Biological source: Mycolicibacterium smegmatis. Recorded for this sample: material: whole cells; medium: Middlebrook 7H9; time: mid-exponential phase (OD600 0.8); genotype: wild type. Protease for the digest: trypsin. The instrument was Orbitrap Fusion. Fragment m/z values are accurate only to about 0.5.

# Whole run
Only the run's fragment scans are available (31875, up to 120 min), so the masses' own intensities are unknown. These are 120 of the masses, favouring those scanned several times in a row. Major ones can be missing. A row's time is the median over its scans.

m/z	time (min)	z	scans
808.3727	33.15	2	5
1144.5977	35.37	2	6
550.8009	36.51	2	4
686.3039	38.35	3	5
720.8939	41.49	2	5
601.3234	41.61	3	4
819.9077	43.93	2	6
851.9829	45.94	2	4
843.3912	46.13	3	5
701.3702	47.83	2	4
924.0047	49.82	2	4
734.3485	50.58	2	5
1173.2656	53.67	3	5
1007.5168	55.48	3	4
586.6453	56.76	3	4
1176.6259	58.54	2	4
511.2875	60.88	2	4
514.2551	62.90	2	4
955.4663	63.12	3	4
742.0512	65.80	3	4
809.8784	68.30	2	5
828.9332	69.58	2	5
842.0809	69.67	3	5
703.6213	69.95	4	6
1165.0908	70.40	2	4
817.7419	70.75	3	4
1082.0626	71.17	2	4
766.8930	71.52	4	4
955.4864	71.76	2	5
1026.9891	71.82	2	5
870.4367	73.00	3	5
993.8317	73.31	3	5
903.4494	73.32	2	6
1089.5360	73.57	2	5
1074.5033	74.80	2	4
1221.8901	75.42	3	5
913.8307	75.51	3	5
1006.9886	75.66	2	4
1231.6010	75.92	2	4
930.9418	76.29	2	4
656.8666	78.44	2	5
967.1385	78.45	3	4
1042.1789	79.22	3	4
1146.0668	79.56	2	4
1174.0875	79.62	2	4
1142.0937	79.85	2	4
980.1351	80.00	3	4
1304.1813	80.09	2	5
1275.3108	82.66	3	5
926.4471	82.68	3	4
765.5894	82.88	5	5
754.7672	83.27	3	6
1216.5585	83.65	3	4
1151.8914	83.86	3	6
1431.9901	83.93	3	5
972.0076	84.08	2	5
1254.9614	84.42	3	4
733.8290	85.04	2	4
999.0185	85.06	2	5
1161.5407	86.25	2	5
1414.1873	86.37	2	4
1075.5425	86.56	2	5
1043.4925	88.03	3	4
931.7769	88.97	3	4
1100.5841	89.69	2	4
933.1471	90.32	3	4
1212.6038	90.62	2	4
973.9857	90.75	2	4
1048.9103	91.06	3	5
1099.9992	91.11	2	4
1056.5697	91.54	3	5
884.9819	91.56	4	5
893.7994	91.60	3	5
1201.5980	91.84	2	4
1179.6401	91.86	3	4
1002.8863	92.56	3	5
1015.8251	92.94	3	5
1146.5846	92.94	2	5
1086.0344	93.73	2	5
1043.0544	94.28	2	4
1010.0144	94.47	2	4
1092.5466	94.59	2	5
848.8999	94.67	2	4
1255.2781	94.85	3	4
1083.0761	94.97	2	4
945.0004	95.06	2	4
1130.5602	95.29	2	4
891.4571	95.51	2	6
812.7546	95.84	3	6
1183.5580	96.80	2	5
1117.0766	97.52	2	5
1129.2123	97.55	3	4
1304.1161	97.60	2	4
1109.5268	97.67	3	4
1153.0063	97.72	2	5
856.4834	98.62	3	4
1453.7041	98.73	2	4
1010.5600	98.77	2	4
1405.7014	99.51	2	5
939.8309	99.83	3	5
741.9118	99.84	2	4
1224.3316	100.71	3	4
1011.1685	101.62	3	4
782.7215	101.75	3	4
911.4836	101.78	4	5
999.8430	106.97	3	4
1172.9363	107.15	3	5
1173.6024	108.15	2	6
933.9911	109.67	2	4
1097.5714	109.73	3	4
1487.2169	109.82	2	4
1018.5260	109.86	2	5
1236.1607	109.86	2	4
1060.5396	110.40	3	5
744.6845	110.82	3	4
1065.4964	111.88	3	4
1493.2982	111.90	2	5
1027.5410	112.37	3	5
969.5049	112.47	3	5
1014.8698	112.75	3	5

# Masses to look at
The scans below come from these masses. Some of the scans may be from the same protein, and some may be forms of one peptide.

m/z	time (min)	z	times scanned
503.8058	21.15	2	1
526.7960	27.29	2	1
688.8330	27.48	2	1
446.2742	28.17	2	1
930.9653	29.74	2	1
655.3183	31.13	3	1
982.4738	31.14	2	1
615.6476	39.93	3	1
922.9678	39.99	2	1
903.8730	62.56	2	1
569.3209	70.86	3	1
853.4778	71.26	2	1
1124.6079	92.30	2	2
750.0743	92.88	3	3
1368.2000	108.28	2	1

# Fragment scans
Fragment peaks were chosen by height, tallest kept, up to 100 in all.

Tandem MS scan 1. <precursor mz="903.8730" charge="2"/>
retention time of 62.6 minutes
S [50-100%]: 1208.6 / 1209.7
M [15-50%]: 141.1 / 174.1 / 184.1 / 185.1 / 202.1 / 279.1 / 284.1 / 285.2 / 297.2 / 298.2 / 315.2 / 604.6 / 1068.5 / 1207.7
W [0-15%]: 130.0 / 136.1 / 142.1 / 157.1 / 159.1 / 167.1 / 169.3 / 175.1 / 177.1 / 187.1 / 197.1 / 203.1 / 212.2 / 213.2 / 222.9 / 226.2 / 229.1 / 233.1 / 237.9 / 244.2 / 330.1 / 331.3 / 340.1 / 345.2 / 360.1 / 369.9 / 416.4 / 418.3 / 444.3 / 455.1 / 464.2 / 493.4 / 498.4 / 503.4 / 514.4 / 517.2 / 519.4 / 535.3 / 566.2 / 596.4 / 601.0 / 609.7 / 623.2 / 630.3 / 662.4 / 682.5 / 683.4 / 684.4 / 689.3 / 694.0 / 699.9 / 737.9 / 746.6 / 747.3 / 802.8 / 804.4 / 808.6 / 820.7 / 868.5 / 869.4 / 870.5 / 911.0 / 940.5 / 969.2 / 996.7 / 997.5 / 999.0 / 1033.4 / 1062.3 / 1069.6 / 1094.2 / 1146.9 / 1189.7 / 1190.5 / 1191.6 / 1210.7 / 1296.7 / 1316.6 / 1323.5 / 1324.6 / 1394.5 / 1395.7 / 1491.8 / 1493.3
Putative peptide: EMSYNNYTDADAAWR (probable, 90%)
From: Bifunctional purine biosynthesis protein PurH (purH, I7GFE4)
Fragment annotation:
- imm Y, 136.1
- y1-H2O, 157.1
- imm W, 159.1
- a2, 233.1
- b3-H2O, 330.1
- y4, 503.4
- y6, 689.3
- y7, 804.4
- y9, 1068.5
- y9 iso1, 1069.6
- y11, 1296.7

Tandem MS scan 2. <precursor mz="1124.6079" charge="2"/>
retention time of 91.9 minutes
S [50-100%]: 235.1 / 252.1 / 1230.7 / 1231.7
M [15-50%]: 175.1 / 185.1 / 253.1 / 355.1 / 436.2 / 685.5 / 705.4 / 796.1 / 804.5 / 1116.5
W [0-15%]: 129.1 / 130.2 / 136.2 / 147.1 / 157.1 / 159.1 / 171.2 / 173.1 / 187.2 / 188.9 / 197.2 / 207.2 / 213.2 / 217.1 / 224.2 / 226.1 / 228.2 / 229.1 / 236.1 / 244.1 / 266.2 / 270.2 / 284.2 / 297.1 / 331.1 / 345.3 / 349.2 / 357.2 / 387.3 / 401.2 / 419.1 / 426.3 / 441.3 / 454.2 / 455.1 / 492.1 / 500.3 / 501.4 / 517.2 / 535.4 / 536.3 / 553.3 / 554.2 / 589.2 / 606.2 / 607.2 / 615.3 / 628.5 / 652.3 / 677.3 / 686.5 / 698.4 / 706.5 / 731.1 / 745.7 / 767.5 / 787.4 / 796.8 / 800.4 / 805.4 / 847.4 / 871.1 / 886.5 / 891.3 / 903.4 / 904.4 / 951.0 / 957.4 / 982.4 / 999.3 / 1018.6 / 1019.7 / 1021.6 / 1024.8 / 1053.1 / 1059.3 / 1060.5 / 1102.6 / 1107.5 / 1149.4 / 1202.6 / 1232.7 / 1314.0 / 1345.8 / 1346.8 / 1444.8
Putative peptide: NHPSVAVVVDPLGYDGVLAAVR (secure, 99%)
From: Bifunctional purine biosynthesis protein PurH (purH, I7GFE4)
Fragment annotation:
- imm Y, 136.2
- y1-H2O, 157.1
- y1, 175.1
- a2, 224.2
- b2-NH3, 235.1
- b2, 252.1
- b3-H2O, 331.1
- y3, 345.3
- b3, 349.2
- b4-NH3, 419.1
- b4, 436.2
- b5-H2O, 517.2
- b5, 535.4
- b6-NH3, 589.2
- b6, 606.2
- y6, 628.5
- a7, 677.3
- y7, 685.5
- y7 iso1, 686.5
- b7, 705.4
- b7 iso1, 706.5
- b8-NH3, 787.4
- y8, 800.4
- b8, 804.5
- b8 iso1, 805.4
- b9-NH3, 886.5
- b9, 903.4
- y20++, 999.3
- b10, 1018.6
- y12, 1230.7
- y12 iso1, 1231.7
- y13, 1345.8
- y14, 1444.8

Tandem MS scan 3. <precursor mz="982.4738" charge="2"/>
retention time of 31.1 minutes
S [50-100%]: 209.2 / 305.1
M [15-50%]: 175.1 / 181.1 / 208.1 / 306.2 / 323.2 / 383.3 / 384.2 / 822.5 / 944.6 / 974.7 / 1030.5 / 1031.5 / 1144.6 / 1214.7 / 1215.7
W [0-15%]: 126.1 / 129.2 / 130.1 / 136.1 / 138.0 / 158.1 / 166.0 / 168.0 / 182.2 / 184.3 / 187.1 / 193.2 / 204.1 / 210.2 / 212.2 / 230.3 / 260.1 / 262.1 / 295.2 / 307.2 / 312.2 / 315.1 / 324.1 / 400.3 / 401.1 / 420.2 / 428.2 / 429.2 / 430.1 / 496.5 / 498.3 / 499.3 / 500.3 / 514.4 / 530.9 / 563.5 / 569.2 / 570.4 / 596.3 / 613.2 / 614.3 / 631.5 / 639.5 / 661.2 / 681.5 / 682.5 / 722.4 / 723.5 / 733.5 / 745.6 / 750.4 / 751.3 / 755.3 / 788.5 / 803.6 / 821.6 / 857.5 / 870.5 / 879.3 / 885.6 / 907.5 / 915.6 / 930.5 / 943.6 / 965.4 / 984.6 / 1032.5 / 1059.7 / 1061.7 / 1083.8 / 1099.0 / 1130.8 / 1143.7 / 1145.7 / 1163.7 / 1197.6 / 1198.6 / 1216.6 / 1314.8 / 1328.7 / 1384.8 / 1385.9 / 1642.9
Putative peptide: HANPC(cam)GIAISSTSVADAHR (secure, 99%)
From: Bifunctional purine biosynthesis protein PurH (purH, I7GFE4)
Fragment annotation:
- y1-NH3, 158.1
- y1, 175.1
- a2, 181.1
- b2, 209.2
- b3-H2O, 305.1
- y2, 312.2
- b3, 323.2
- y3, 383.3
- b4, 420.2
- y4, 498.3
- y5, 569.2
- a7, 722.4
- b7-NH3, 733.5
- b7, 750.4
- y7, 755.3
- y16++ or b8, 821.6
- y9, 943.6
- y10, 1030.5
- y11, 1143.7
- y12-NH3, 1197.6
- y12, 1214.7
- y14, 1384.8

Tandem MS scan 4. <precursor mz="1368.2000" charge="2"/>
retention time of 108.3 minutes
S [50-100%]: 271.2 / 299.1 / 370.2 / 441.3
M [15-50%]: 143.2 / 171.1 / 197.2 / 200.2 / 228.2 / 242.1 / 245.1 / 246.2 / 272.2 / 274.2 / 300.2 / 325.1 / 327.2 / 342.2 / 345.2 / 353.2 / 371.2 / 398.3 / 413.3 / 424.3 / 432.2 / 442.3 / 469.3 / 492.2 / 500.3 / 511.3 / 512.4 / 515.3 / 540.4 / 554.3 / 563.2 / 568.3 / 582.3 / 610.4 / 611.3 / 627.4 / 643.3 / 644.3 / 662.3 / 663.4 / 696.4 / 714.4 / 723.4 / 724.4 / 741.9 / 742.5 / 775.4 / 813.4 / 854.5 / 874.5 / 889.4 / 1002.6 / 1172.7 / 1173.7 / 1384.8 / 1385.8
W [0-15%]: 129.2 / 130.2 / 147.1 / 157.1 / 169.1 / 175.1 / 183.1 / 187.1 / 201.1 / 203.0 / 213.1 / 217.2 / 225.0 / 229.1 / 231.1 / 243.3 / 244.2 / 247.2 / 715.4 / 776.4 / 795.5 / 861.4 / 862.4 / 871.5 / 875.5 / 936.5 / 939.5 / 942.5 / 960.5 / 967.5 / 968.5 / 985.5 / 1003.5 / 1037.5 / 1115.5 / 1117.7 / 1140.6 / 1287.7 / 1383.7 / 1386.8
Putative peptide: VAGAVAASDAFFPFPDGLQVLTEADVK (secure, 99%)
From: Bifunctional purine biosynthesis protein PurH (purH, I7GFE4)
Fragment annotation:
- y1-H2O, 129.2
- a2, 143.2
- y1, 147.1
- b2, 171.1
- a3, 200.2
- b3 or y2-H2O, 228.2
- y2, 246.2
- a4, 271.2
- b4, 299.1
- a5, 370.2
- b5, 398.3
- y4, 432.2
- a6, 441.3
- b6, 469.3
- b7, 540.4
- b8, 627.4
- y6, 662.3
- y6 iso1, 663.4
- a9, 714.4
- b9-H2O, 724.4
- b9, 742.5
- y7, 775.4
- y7 iso1, 776.4
- b10-H2O, 795.5
- b10, 813.4
- y8, 874.5
- b11-H2O, 942.5
- b11, 960.5
- y9-NH3, 985.5
- y9, 1002.6
- y9 iso1, 1003.5
- y10, 1115.5
- y11, 1172.7
- y11 iso1, 1173.7
- y12, 1287.7
- y13, 1384.8
- y13 iso1, 1385.8

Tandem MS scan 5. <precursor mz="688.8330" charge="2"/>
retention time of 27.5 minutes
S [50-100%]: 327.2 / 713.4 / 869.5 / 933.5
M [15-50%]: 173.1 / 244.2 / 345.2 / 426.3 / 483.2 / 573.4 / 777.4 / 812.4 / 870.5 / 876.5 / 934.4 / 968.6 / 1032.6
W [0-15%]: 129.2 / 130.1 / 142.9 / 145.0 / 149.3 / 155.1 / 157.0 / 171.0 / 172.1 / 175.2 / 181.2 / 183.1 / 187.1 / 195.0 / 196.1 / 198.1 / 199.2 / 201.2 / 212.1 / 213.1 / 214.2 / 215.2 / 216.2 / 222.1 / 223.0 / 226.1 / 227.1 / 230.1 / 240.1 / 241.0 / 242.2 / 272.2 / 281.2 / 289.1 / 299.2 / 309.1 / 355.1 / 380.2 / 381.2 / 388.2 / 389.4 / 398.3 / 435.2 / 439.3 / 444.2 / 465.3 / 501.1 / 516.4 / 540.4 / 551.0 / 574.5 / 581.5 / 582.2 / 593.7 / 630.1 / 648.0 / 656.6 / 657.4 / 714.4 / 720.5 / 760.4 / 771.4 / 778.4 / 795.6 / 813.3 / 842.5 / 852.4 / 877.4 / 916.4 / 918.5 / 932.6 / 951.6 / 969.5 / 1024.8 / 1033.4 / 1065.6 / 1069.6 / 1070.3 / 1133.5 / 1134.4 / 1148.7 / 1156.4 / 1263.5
Putative peptide: DGATVGVGM(ox)GQVNR (secure, 99%)
From: Bifunctional purine biosynthesis protein PurH (purH, I7GFE4)
Fragment annotation:
- a2, 145.0
- b2-H2O, 155.1
- b2, 173.1
- y1, 175.2
- a3, 216.2
- b3-H2O, 226.1
- b3, 244.2
- y2-NH3, 272.2
- y2, 289.1
- b4-H2O, 327.2
- b4, 345.2
- y3, 388.2
- b5-H2O, 426.3
- b5, 444.2
- b6-H2O, 483.2
- b6, 501.1
- y4, 516.4
- y5, 573.4
- y5 iso1, 574.5
- b7-H2O, 582.2
- b8, 657.4
- y6, 720.5
- y7-NH3, 760.4
- y7, 777.4
- y7 iso1, 778.4
- y8, 876.5
- y8 iso1, 877.4
- y9-NH3, 916.4
- y9, 933.5
- y9 iso1, 934.4
- y10, 1032.6
- y10 iso1, 1033.4
- y11, 1133.5
- y11 iso1, 1134.4

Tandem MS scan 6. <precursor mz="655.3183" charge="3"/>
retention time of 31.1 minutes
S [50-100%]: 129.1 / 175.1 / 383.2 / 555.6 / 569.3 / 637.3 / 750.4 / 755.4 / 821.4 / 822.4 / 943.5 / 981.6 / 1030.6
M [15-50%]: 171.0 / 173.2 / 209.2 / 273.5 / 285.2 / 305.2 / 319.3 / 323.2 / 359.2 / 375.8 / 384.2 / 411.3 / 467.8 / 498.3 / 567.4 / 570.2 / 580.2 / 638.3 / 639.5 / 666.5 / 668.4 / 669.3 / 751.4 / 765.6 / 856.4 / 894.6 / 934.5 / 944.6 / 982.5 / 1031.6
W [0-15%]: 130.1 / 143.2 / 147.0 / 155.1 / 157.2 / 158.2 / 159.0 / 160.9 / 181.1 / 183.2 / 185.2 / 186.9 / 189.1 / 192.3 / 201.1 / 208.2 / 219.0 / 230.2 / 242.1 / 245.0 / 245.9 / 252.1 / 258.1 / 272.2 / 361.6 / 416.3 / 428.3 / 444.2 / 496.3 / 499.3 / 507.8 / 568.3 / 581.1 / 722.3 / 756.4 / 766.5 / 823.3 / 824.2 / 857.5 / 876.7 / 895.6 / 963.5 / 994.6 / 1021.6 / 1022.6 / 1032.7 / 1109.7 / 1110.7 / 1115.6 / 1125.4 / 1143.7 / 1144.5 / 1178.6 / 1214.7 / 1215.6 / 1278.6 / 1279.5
The same neutral mass as scan 3, at another charge and at about the same time. Recurring here: scan 3's y3, y4, y5, y7, y9, y10, y11 and y12.
Putative peptide: HANPC(cam)GIAISSTSVADAHR (secure, 99%)
From: Bifunctional purine biosynthesis protein PurH (purH, I7GFE4)
Fragment annotation:
- y1, 175.1
- a2, 181.1
- y3++, 192.3
- b2, 209.2
- y5++, 285.2
- b3-H2O, 305.2
- b6++, 319.3
- b3, 323.2
- b7++, 375.8
- y3, 383.2
- y3 iso1, 384.2
- b8++, 411.3
- b9++, 467.8
- y4, 498.3
- y4 iso1, 499.3
- y5, 569.3
- b5, 580.2
- b6, 637.3
- b6 iso1, 638.3
- y6, 668.4
- y6 iso1, 669.3
- a7, 722.3
- b7, 750.4
- b7 iso1, 751.4
- y7, 755.4
- y7 iso1, 756.4
- b8 or y16++, 821.4
- y8, 856.4
- y8 iso1, 857.5
- b9, 934.5
- y9, 943.5
- y9 iso1, 944.6
- b10, 1021.6
- b10 iso1, 1022.6
- y10, 1030.6
- y10 iso1, 1031.6
- y11, 1143.7
- y12, 1214.7
- y12 iso1, 1215.6
- b13-H2O, 1278.6

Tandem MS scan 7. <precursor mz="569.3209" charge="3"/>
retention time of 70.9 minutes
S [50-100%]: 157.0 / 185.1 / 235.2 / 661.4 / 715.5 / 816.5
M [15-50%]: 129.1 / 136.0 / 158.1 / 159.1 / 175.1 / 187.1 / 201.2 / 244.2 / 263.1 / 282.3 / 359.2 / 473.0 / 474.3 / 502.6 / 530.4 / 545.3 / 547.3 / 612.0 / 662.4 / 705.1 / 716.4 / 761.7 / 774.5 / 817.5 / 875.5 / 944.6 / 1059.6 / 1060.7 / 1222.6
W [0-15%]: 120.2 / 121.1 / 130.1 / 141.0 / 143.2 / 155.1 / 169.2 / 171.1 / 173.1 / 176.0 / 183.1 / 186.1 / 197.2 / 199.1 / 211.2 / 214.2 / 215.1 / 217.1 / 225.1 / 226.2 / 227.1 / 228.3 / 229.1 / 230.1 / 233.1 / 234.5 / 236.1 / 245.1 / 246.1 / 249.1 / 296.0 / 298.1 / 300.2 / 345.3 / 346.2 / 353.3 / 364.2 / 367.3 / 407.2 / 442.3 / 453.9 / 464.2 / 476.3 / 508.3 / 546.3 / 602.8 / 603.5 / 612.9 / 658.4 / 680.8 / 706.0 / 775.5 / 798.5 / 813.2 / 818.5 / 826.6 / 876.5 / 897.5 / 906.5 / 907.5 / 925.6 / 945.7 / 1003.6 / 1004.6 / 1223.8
Putative peptide: ALISVYDKTGLADLAR (secure, 99%)
From: Bifunctional purine biosynthesis protein PurH (purH, I7GFE4)
Fragment annotation:
- imm Y, 136.0
- y1-H2O or a2, 157.0
- y1, 175.1
- b2, 185.1
- b3, 298.1
- y3, 359.2
- y9++, 473.0
- y4, 474.3
- y14+++, 508.3
- y10++, 530.4
- y5, 545.3
- y5 iso1, 546.3
- y11++, 612.0
- y6, 658.4
- y12++, 661.4
- y13++, 705.1
- y7, 715.5
- y7 iso1, 716.4
- y14++, 761.7
- y8-H2O, 798.5
- y8, 816.5
- y8 iso1, 817.5
- y9, 944.6
- y9 iso1, 945.7
- y10, 1059.6
- y10 iso1, 1060.7
- y11, 1222.6
- y11 iso1, 1223.8

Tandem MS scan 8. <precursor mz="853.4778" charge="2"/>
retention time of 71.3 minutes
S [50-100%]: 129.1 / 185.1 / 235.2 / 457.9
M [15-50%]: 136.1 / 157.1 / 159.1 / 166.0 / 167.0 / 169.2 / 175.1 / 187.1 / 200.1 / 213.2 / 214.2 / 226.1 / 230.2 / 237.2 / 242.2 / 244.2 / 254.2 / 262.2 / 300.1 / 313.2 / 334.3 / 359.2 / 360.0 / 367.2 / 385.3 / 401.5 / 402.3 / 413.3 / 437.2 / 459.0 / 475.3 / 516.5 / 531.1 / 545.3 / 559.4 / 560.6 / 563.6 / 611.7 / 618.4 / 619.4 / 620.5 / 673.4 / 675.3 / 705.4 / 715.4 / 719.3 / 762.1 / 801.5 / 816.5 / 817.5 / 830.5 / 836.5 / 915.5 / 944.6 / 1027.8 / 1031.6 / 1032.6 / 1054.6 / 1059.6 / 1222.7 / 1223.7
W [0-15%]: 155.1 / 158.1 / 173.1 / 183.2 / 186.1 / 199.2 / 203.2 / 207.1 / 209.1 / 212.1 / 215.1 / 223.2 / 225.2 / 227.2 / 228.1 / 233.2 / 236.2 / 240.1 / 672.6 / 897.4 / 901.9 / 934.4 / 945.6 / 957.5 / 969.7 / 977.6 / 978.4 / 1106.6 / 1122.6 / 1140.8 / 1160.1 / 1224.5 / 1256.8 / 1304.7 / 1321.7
The same neutral mass as scan 7, in a different charge state and at about the same time. Shared peaks include scan 7's y1, y3, y5, y7, y8, y9, y10 and y11.
Putative peptide: ALISVYDKTGLADLAR (secure, 99%)
From: Bifunctional purine biosynthesis protein PurH (purH, I7GFE4)
Fragment annotation:
- imm Y, 136.1
- a2, 157.1
- y1, 175.1
- b2, 185.1
- y2-H2O, 228.1
- y3, 359.2
- b4-H2O, 367.2
- b4, 385.3
- y5, 545.3
- y7, 715.4
- y8, 816.5
- y9, 944.6
- y9 iso1, 945.6
- b10-NH3, 1031.6
- y10, 1059.6
- y11, 1222.7
- y11 iso1, 1223.7
- y12-NH3, 1304.7
- y12, 1321.7

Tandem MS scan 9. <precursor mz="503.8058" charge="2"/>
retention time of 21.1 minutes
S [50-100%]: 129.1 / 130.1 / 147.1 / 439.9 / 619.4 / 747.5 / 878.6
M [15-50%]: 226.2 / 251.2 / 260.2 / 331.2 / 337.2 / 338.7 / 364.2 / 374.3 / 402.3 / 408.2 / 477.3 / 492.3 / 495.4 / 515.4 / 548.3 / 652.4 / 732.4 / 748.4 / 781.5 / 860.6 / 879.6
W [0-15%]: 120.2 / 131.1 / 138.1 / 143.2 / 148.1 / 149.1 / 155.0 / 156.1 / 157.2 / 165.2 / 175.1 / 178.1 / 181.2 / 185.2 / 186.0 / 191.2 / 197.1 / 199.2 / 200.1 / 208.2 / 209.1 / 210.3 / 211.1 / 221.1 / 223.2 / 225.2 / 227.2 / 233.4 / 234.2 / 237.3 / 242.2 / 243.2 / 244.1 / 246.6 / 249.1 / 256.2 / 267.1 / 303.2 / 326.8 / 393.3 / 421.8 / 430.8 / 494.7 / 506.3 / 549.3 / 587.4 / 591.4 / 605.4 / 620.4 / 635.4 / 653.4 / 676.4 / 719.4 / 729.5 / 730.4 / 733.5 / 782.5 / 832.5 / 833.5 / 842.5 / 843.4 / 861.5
Putative peptide: KPEHLAALK (secure, 99%)
From: Bifunctional purine biosynthesis protein PurH (purH, I7GFE4)
Fragment annotation:
- y1-H2O, 129.1
- y1, 147.1
- b2-H2O, 208.2
- b2-NH3, 209.1
- b2, 226.2
- y2-H2O, 242.2
- y2, 260.2
- b5++, 303.2
- y6++, 326.8
- y3, 331.2
- b3-H2O, 337.2
- b7++, 374.3
- y4, 402.3
- b8++ or y8-H2O++, 430.8
- y8++, 439.9
- b4, 492.3
- precursor-H2O++, 494.7
- y5, 515.4
- b5-H2O, 587.4
- b5, 605.4
- y6-NH3, 635.4
- y6, 652.4
- y6 iso1, 653.4
- b6, 676.4
- a7, 719.4
- b7-H2O, 729.5
- b7-NH3, 730.4
- b7, 747.5
- b7 iso1, 748.4
- y7, 781.5
- y7 iso1, 782.5
- b8-H2O, 842.5
- b8, 860.6
- y8, 878.6
- y8 iso1, 879.6

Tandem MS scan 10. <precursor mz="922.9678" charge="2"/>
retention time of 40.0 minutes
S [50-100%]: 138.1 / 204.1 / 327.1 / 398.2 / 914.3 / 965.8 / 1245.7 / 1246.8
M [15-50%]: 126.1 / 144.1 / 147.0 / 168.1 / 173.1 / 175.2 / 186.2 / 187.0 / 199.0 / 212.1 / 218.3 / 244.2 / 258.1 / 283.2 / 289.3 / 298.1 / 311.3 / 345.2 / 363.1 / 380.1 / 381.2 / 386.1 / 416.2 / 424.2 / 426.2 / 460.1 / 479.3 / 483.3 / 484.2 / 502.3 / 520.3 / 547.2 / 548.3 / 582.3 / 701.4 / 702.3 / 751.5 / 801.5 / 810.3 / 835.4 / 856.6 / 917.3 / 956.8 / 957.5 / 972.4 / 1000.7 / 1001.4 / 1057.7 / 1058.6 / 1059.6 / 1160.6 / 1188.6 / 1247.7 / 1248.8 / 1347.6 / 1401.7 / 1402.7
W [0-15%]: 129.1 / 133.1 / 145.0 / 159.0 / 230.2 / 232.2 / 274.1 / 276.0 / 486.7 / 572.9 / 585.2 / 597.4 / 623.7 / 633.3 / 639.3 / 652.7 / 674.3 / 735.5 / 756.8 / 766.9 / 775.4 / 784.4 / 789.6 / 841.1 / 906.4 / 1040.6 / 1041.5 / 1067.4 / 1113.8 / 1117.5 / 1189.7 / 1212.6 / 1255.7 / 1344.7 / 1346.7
Compared with scan 5, the neutral mass is about 468.27 Da heavier. Recurring here: that scan's b2, b3 and b4. Moved by the same mass: that scan's y6 to 1188.6 (y11 here), y7 to 1245.7 (y12 here), y8 to 1344.7 (y13 here), y9 to 1401.7 (y14 here).
Putative peptide: DGATVGVGMGQVNRVDAAK (secure, 99%)
From: Bifunctional purine biosynthesis protein PurH (purH, I7GFE4)
Fragment annotation:
- y1-H2O, 129.1
- y1, 147.0
- b2, 173.1
- y2, 218.3
- b3, 244.2
- y3, 289.3
- b4-H2O, 327.1
- b4, 345.2
- a5, 416.2
- b5-H2O, 426.2
- b6-H2O, 483.3
- b7-H2O, 582.3
- b8-H2O, 639.3
- y14++, 701.4
- y16++, 801.5
- precursor-H2O++, 914.3
- y9, 1000.7
- y10-NH3, 1040.6
- y10, 1057.7
- y11, 1188.6
- y11 iso1, 1189.7
- y12, 1245.7
- y13, 1344.7
- y14, 1401.7
- y14 iso1, 1402.7

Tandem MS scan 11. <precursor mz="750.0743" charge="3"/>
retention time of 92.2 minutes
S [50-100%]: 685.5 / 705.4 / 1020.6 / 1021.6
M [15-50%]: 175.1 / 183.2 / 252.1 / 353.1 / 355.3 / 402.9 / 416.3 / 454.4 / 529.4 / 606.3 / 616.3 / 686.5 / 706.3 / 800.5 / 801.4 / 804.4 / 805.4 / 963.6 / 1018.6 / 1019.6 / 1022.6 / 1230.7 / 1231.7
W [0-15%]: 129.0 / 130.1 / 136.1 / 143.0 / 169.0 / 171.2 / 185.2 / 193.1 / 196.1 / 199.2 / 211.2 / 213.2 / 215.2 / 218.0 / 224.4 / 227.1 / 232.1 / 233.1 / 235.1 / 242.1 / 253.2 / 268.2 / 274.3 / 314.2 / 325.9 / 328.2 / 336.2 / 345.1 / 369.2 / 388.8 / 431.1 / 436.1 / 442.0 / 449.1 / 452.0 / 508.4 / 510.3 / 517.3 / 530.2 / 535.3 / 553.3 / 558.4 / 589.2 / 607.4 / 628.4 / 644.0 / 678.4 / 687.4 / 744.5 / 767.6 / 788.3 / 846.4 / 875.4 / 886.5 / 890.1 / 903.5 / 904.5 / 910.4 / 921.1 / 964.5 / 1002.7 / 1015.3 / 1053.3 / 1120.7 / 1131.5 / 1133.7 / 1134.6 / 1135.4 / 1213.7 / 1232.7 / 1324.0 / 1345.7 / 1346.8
The same neutral mass as scan 2, in a different charge state and at about the same time. Recurring here: scan 2's b8, b9, b10, y6, y7, y8, y12 and y13.
Putative peptide: NHPSVAVVVDPLGYDGVLAAVR (secure, 99%)
From: Bifunctional purine biosynthesis protein PurH (purH, I7GFE4)
Fragment annotation:
- imm Y, 136.1
- y1 or b3++, 175.1
- b2-NH3, 235.1
- b2, 252.1
- b5++, 268.2
- y2, 274.3
- b7++, 353.1
- b8++, 402.9
- y4, 416.3
- b5-H2O, 517.3
- y5, 529.4
- y5 iso1, 530.2
- b5, 535.3
- b11++ or y11-H2O++, 558.4
- b6, 606.3
- b6 iso1, 607.4
- y12++, 616.3
- y6, 628.4
- y7, 685.5
- y7 iso1, 686.5
- b7, 705.4
- b7 iso1, 706.3
- precursor-H2O+++, 744.5
- y8, 800.5
- b8, 804.4
- b8 iso1, 805.4
- b9-NH3, 886.5
- b9, 903.5
- b9 iso1, 904.5
- y9, 963.6
- y9 iso1, 964.5
- b10, 1018.6
- b10 iso1, 1019.6
- y10, 1020.6
- y10 iso1, 1021.6
- y11, 1133.7
- y12-NH3, 1213.7
- y12, 1230.7
- y13, 1345.7
- y13 iso1, 1346.8

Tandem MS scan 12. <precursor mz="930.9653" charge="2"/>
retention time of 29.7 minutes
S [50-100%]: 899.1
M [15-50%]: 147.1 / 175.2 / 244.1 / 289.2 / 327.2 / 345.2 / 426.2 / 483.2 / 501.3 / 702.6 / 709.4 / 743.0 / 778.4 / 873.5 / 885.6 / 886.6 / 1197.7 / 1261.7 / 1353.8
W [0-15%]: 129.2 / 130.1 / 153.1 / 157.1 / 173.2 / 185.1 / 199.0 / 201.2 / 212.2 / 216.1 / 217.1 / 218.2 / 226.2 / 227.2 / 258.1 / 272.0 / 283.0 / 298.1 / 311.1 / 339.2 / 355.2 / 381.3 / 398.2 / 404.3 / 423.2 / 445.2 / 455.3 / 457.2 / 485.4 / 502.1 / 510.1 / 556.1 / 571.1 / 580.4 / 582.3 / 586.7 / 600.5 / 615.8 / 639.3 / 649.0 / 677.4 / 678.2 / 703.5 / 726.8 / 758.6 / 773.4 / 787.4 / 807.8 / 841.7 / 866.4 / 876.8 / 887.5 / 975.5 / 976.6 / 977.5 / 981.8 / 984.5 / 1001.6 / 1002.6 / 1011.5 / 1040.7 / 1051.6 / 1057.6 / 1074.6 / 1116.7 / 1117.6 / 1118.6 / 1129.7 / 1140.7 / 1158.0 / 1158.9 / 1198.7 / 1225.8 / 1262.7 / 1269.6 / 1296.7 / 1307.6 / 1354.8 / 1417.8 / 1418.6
Compared with scan 10, the neutral mass is about 15.99 Da heavier. The peaks in common include that scan's b2, b3, b4, y1, y2, y3 and y10. Shifted by that mass, divided by the ion's charge: scan 10's y12 to 1261.7, y14 to 1417.8, y14++ to 709.4.
Putative peptide: DGATVGVGM(ox)GQVNRVDAAK (secure, 99%)
From: Bifunctional purine biosynthesis protein PurH (purH, I7GFE4)
Fragment annotation:
- y1-H2O, 129.2
- y1, 147.1
- b2, 173.2
- y2-NH3, 201.2
- a3, 216.1
- y2, 218.2
- b3-H2O, 226.2
- b3, 244.1
- y3, 289.2
- b4-H2O, 327.2
- b4, 345.2
- y4, 404.3
- b5-H2O, 426.2
- b6-H2O, 483.2
- y5-H2O, 485.4
- b6, 501.3
- b7-H2O, 582.3
- b8-H2O, 639.3
- y14++, 709.4
- y7, 773.4
- y18++, 873.5
- y10, 1057.6
- y12, 1261.7
- y12 iso1, 1262.7
- y14, 1417.8
- y14 iso1, 1418.6

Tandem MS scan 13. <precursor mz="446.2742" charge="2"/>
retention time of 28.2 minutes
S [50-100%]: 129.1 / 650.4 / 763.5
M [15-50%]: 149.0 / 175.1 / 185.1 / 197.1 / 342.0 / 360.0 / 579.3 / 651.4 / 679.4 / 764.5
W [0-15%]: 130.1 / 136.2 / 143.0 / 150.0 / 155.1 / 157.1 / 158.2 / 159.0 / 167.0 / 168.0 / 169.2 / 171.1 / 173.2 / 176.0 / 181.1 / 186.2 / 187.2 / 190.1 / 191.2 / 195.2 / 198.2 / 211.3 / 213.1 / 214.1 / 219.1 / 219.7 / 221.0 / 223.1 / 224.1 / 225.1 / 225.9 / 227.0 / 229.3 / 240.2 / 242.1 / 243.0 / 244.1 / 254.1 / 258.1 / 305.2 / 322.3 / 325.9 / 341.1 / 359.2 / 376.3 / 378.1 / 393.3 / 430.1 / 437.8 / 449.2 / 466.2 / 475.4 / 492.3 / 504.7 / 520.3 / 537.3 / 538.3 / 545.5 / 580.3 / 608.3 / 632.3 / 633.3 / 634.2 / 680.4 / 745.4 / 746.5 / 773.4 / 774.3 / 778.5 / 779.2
Putative peptide: KLASVAFR (secure, 99%)
From: Bifunctional purine biosynthesis protein PurH (purH, I7GFE4)
Fragment annotation:
- y1-H2O, 157.1
- y1-NH3, 158.2
- y1, 175.1
- b2-H2O, 224.1
- b2-NH3, 225.1
- b2, 242.1
- y2-NH3, 305.2
- y2, 322.3
- b7++, 359.2
- y3-NH3, 376.3
- y3, 393.3
- y4, 492.3
- y5, 579.3
- y5 iso1, 580.3
- y6-H2O, 632.3
- y6, 650.4
- y6 iso1, 651.4
- y7-NH3, 746.5
- y7, 763.5
- y7 iso1, 764.5

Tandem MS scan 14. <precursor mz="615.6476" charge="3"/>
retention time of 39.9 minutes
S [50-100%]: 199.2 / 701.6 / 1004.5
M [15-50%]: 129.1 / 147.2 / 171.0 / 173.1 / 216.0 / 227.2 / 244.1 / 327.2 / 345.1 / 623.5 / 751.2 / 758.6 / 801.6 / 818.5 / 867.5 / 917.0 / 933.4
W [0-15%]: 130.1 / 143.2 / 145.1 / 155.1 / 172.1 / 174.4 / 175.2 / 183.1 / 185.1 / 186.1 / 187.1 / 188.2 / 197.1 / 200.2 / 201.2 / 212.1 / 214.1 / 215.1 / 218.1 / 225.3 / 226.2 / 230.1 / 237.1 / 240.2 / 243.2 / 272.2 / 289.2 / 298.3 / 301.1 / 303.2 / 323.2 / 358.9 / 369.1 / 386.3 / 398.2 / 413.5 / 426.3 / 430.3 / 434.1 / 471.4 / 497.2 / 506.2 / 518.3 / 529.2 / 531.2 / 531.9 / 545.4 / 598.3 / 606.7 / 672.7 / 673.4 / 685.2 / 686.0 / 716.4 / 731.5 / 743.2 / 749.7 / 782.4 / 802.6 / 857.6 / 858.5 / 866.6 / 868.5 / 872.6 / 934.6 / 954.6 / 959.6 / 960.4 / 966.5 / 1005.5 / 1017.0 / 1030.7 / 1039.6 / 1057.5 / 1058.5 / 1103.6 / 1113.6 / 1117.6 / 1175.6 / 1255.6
The same neutral mass as scan 10, in a different charge state and at about the same time. The peaks in common include scan 10's b3, b4, y1, y2, y3, y10, y14++ and y16++.
Putative peptide: DGATVGVGMGQVNRVDAAK (secure, 99%)
From: Bifunctional purine biosynthesis protein PurH (purH, I7GFE4)
Fragment annotation:
- y1-H2O, 129.1
- a2 or y3++, 145.1
- y1, 147.2
- b2-H2O, 155.1
- b2, 173.1
- a3, 216.0
- y2, 218.1
- b3, 244.1
- y3, 289.2
- b4-H2O, 327.2
- b4, 345.1
- b5-H2O, 426.3
- y10++, 529.2
- y12++, 623.5
- y13++, 673.4
- y14++, 701.6
- y15++, 751.2
- y16++, 801.6
- y8, 872.6
- y10-H2O, 1039.6
- y10, 1057.5
- y10 iso1, 1058.5

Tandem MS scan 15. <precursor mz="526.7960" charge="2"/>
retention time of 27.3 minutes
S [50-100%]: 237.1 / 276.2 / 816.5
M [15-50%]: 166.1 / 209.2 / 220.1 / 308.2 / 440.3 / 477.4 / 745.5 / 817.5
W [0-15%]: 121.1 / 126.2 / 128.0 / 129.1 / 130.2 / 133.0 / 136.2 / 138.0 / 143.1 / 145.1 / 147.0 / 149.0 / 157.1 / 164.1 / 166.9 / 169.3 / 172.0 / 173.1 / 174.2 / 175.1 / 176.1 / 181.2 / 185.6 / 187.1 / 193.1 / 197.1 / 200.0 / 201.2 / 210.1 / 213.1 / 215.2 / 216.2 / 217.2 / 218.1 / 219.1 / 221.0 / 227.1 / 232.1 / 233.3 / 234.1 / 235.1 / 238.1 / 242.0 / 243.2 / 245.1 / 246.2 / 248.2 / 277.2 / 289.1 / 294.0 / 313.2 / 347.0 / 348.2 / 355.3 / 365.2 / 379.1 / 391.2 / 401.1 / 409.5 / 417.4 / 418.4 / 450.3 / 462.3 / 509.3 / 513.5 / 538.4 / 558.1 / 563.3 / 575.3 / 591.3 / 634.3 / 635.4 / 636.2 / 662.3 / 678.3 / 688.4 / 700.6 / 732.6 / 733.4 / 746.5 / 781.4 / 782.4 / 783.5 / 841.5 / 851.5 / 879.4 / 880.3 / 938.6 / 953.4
Putative peptide: VHAGLLADTR (secure, 99%)
From: Bifunctional purine biosynthesis protein PurH (purH, I7GFE4)
Fragment annotation:
- y1, 175.1
- a2, 209.2
- b2, 237.1
- y2, 276.2
- b3, 308.2
- b4, 365.2
- y3, 391.2
- a5, 450.3
- y4, 462.3
- y9++, 477.4
- y5, 575.3
- y6, 688.4
- y7, 745.5
- y7 iso1, 746.5
- y8, 816.5
- y8 iso1, 817.5

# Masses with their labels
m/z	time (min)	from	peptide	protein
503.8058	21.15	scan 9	KPEHLAALK	purH
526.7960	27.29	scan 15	VHAGLLADTR	purH
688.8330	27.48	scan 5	DGATVGVGM(ox)GQVNR	purH
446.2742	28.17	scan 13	KLASVAFR	purH
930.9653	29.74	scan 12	DGATVGVGM(ox)GQVNRVDAAK	purH
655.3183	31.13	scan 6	HANPC(cam)GIAISSTSVADAHR	purH
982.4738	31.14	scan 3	HANPC(cam)GIAISSTSVADAHR	purH
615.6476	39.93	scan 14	DGATVGVGMGQVNRVDAAK	purH
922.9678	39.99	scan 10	DGATVGVGMGQVNRVDAAK	purH
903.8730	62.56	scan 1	EMSYNNYTDADAAWR	purH
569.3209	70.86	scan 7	ALISVYDKTGLADLAR	purH
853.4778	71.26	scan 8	ALISVYDKTGLADLAR	purH
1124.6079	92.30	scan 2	NHPSVAVVVDPLGYDGVLAAVR	purH
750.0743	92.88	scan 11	NHPSVAVVVDPLGYDGVLAAVR	purH
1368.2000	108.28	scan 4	VAGAVAASDAFFPFPDGLQVLTEADVK	purH

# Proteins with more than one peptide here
- Scans 1, 2, 3, 4, 5, 6, 7, 8, 9, 10, 11, 12, 13, 14 and 15: 10 peptides of Bifunctional purine biosynthesis protein PurH (purH, I7GFE4). These scans cover residues 10-25, 75-93, 141-162, 173-180, 259-273, 288-306, 438-456 and 466-492 of its 527 residues.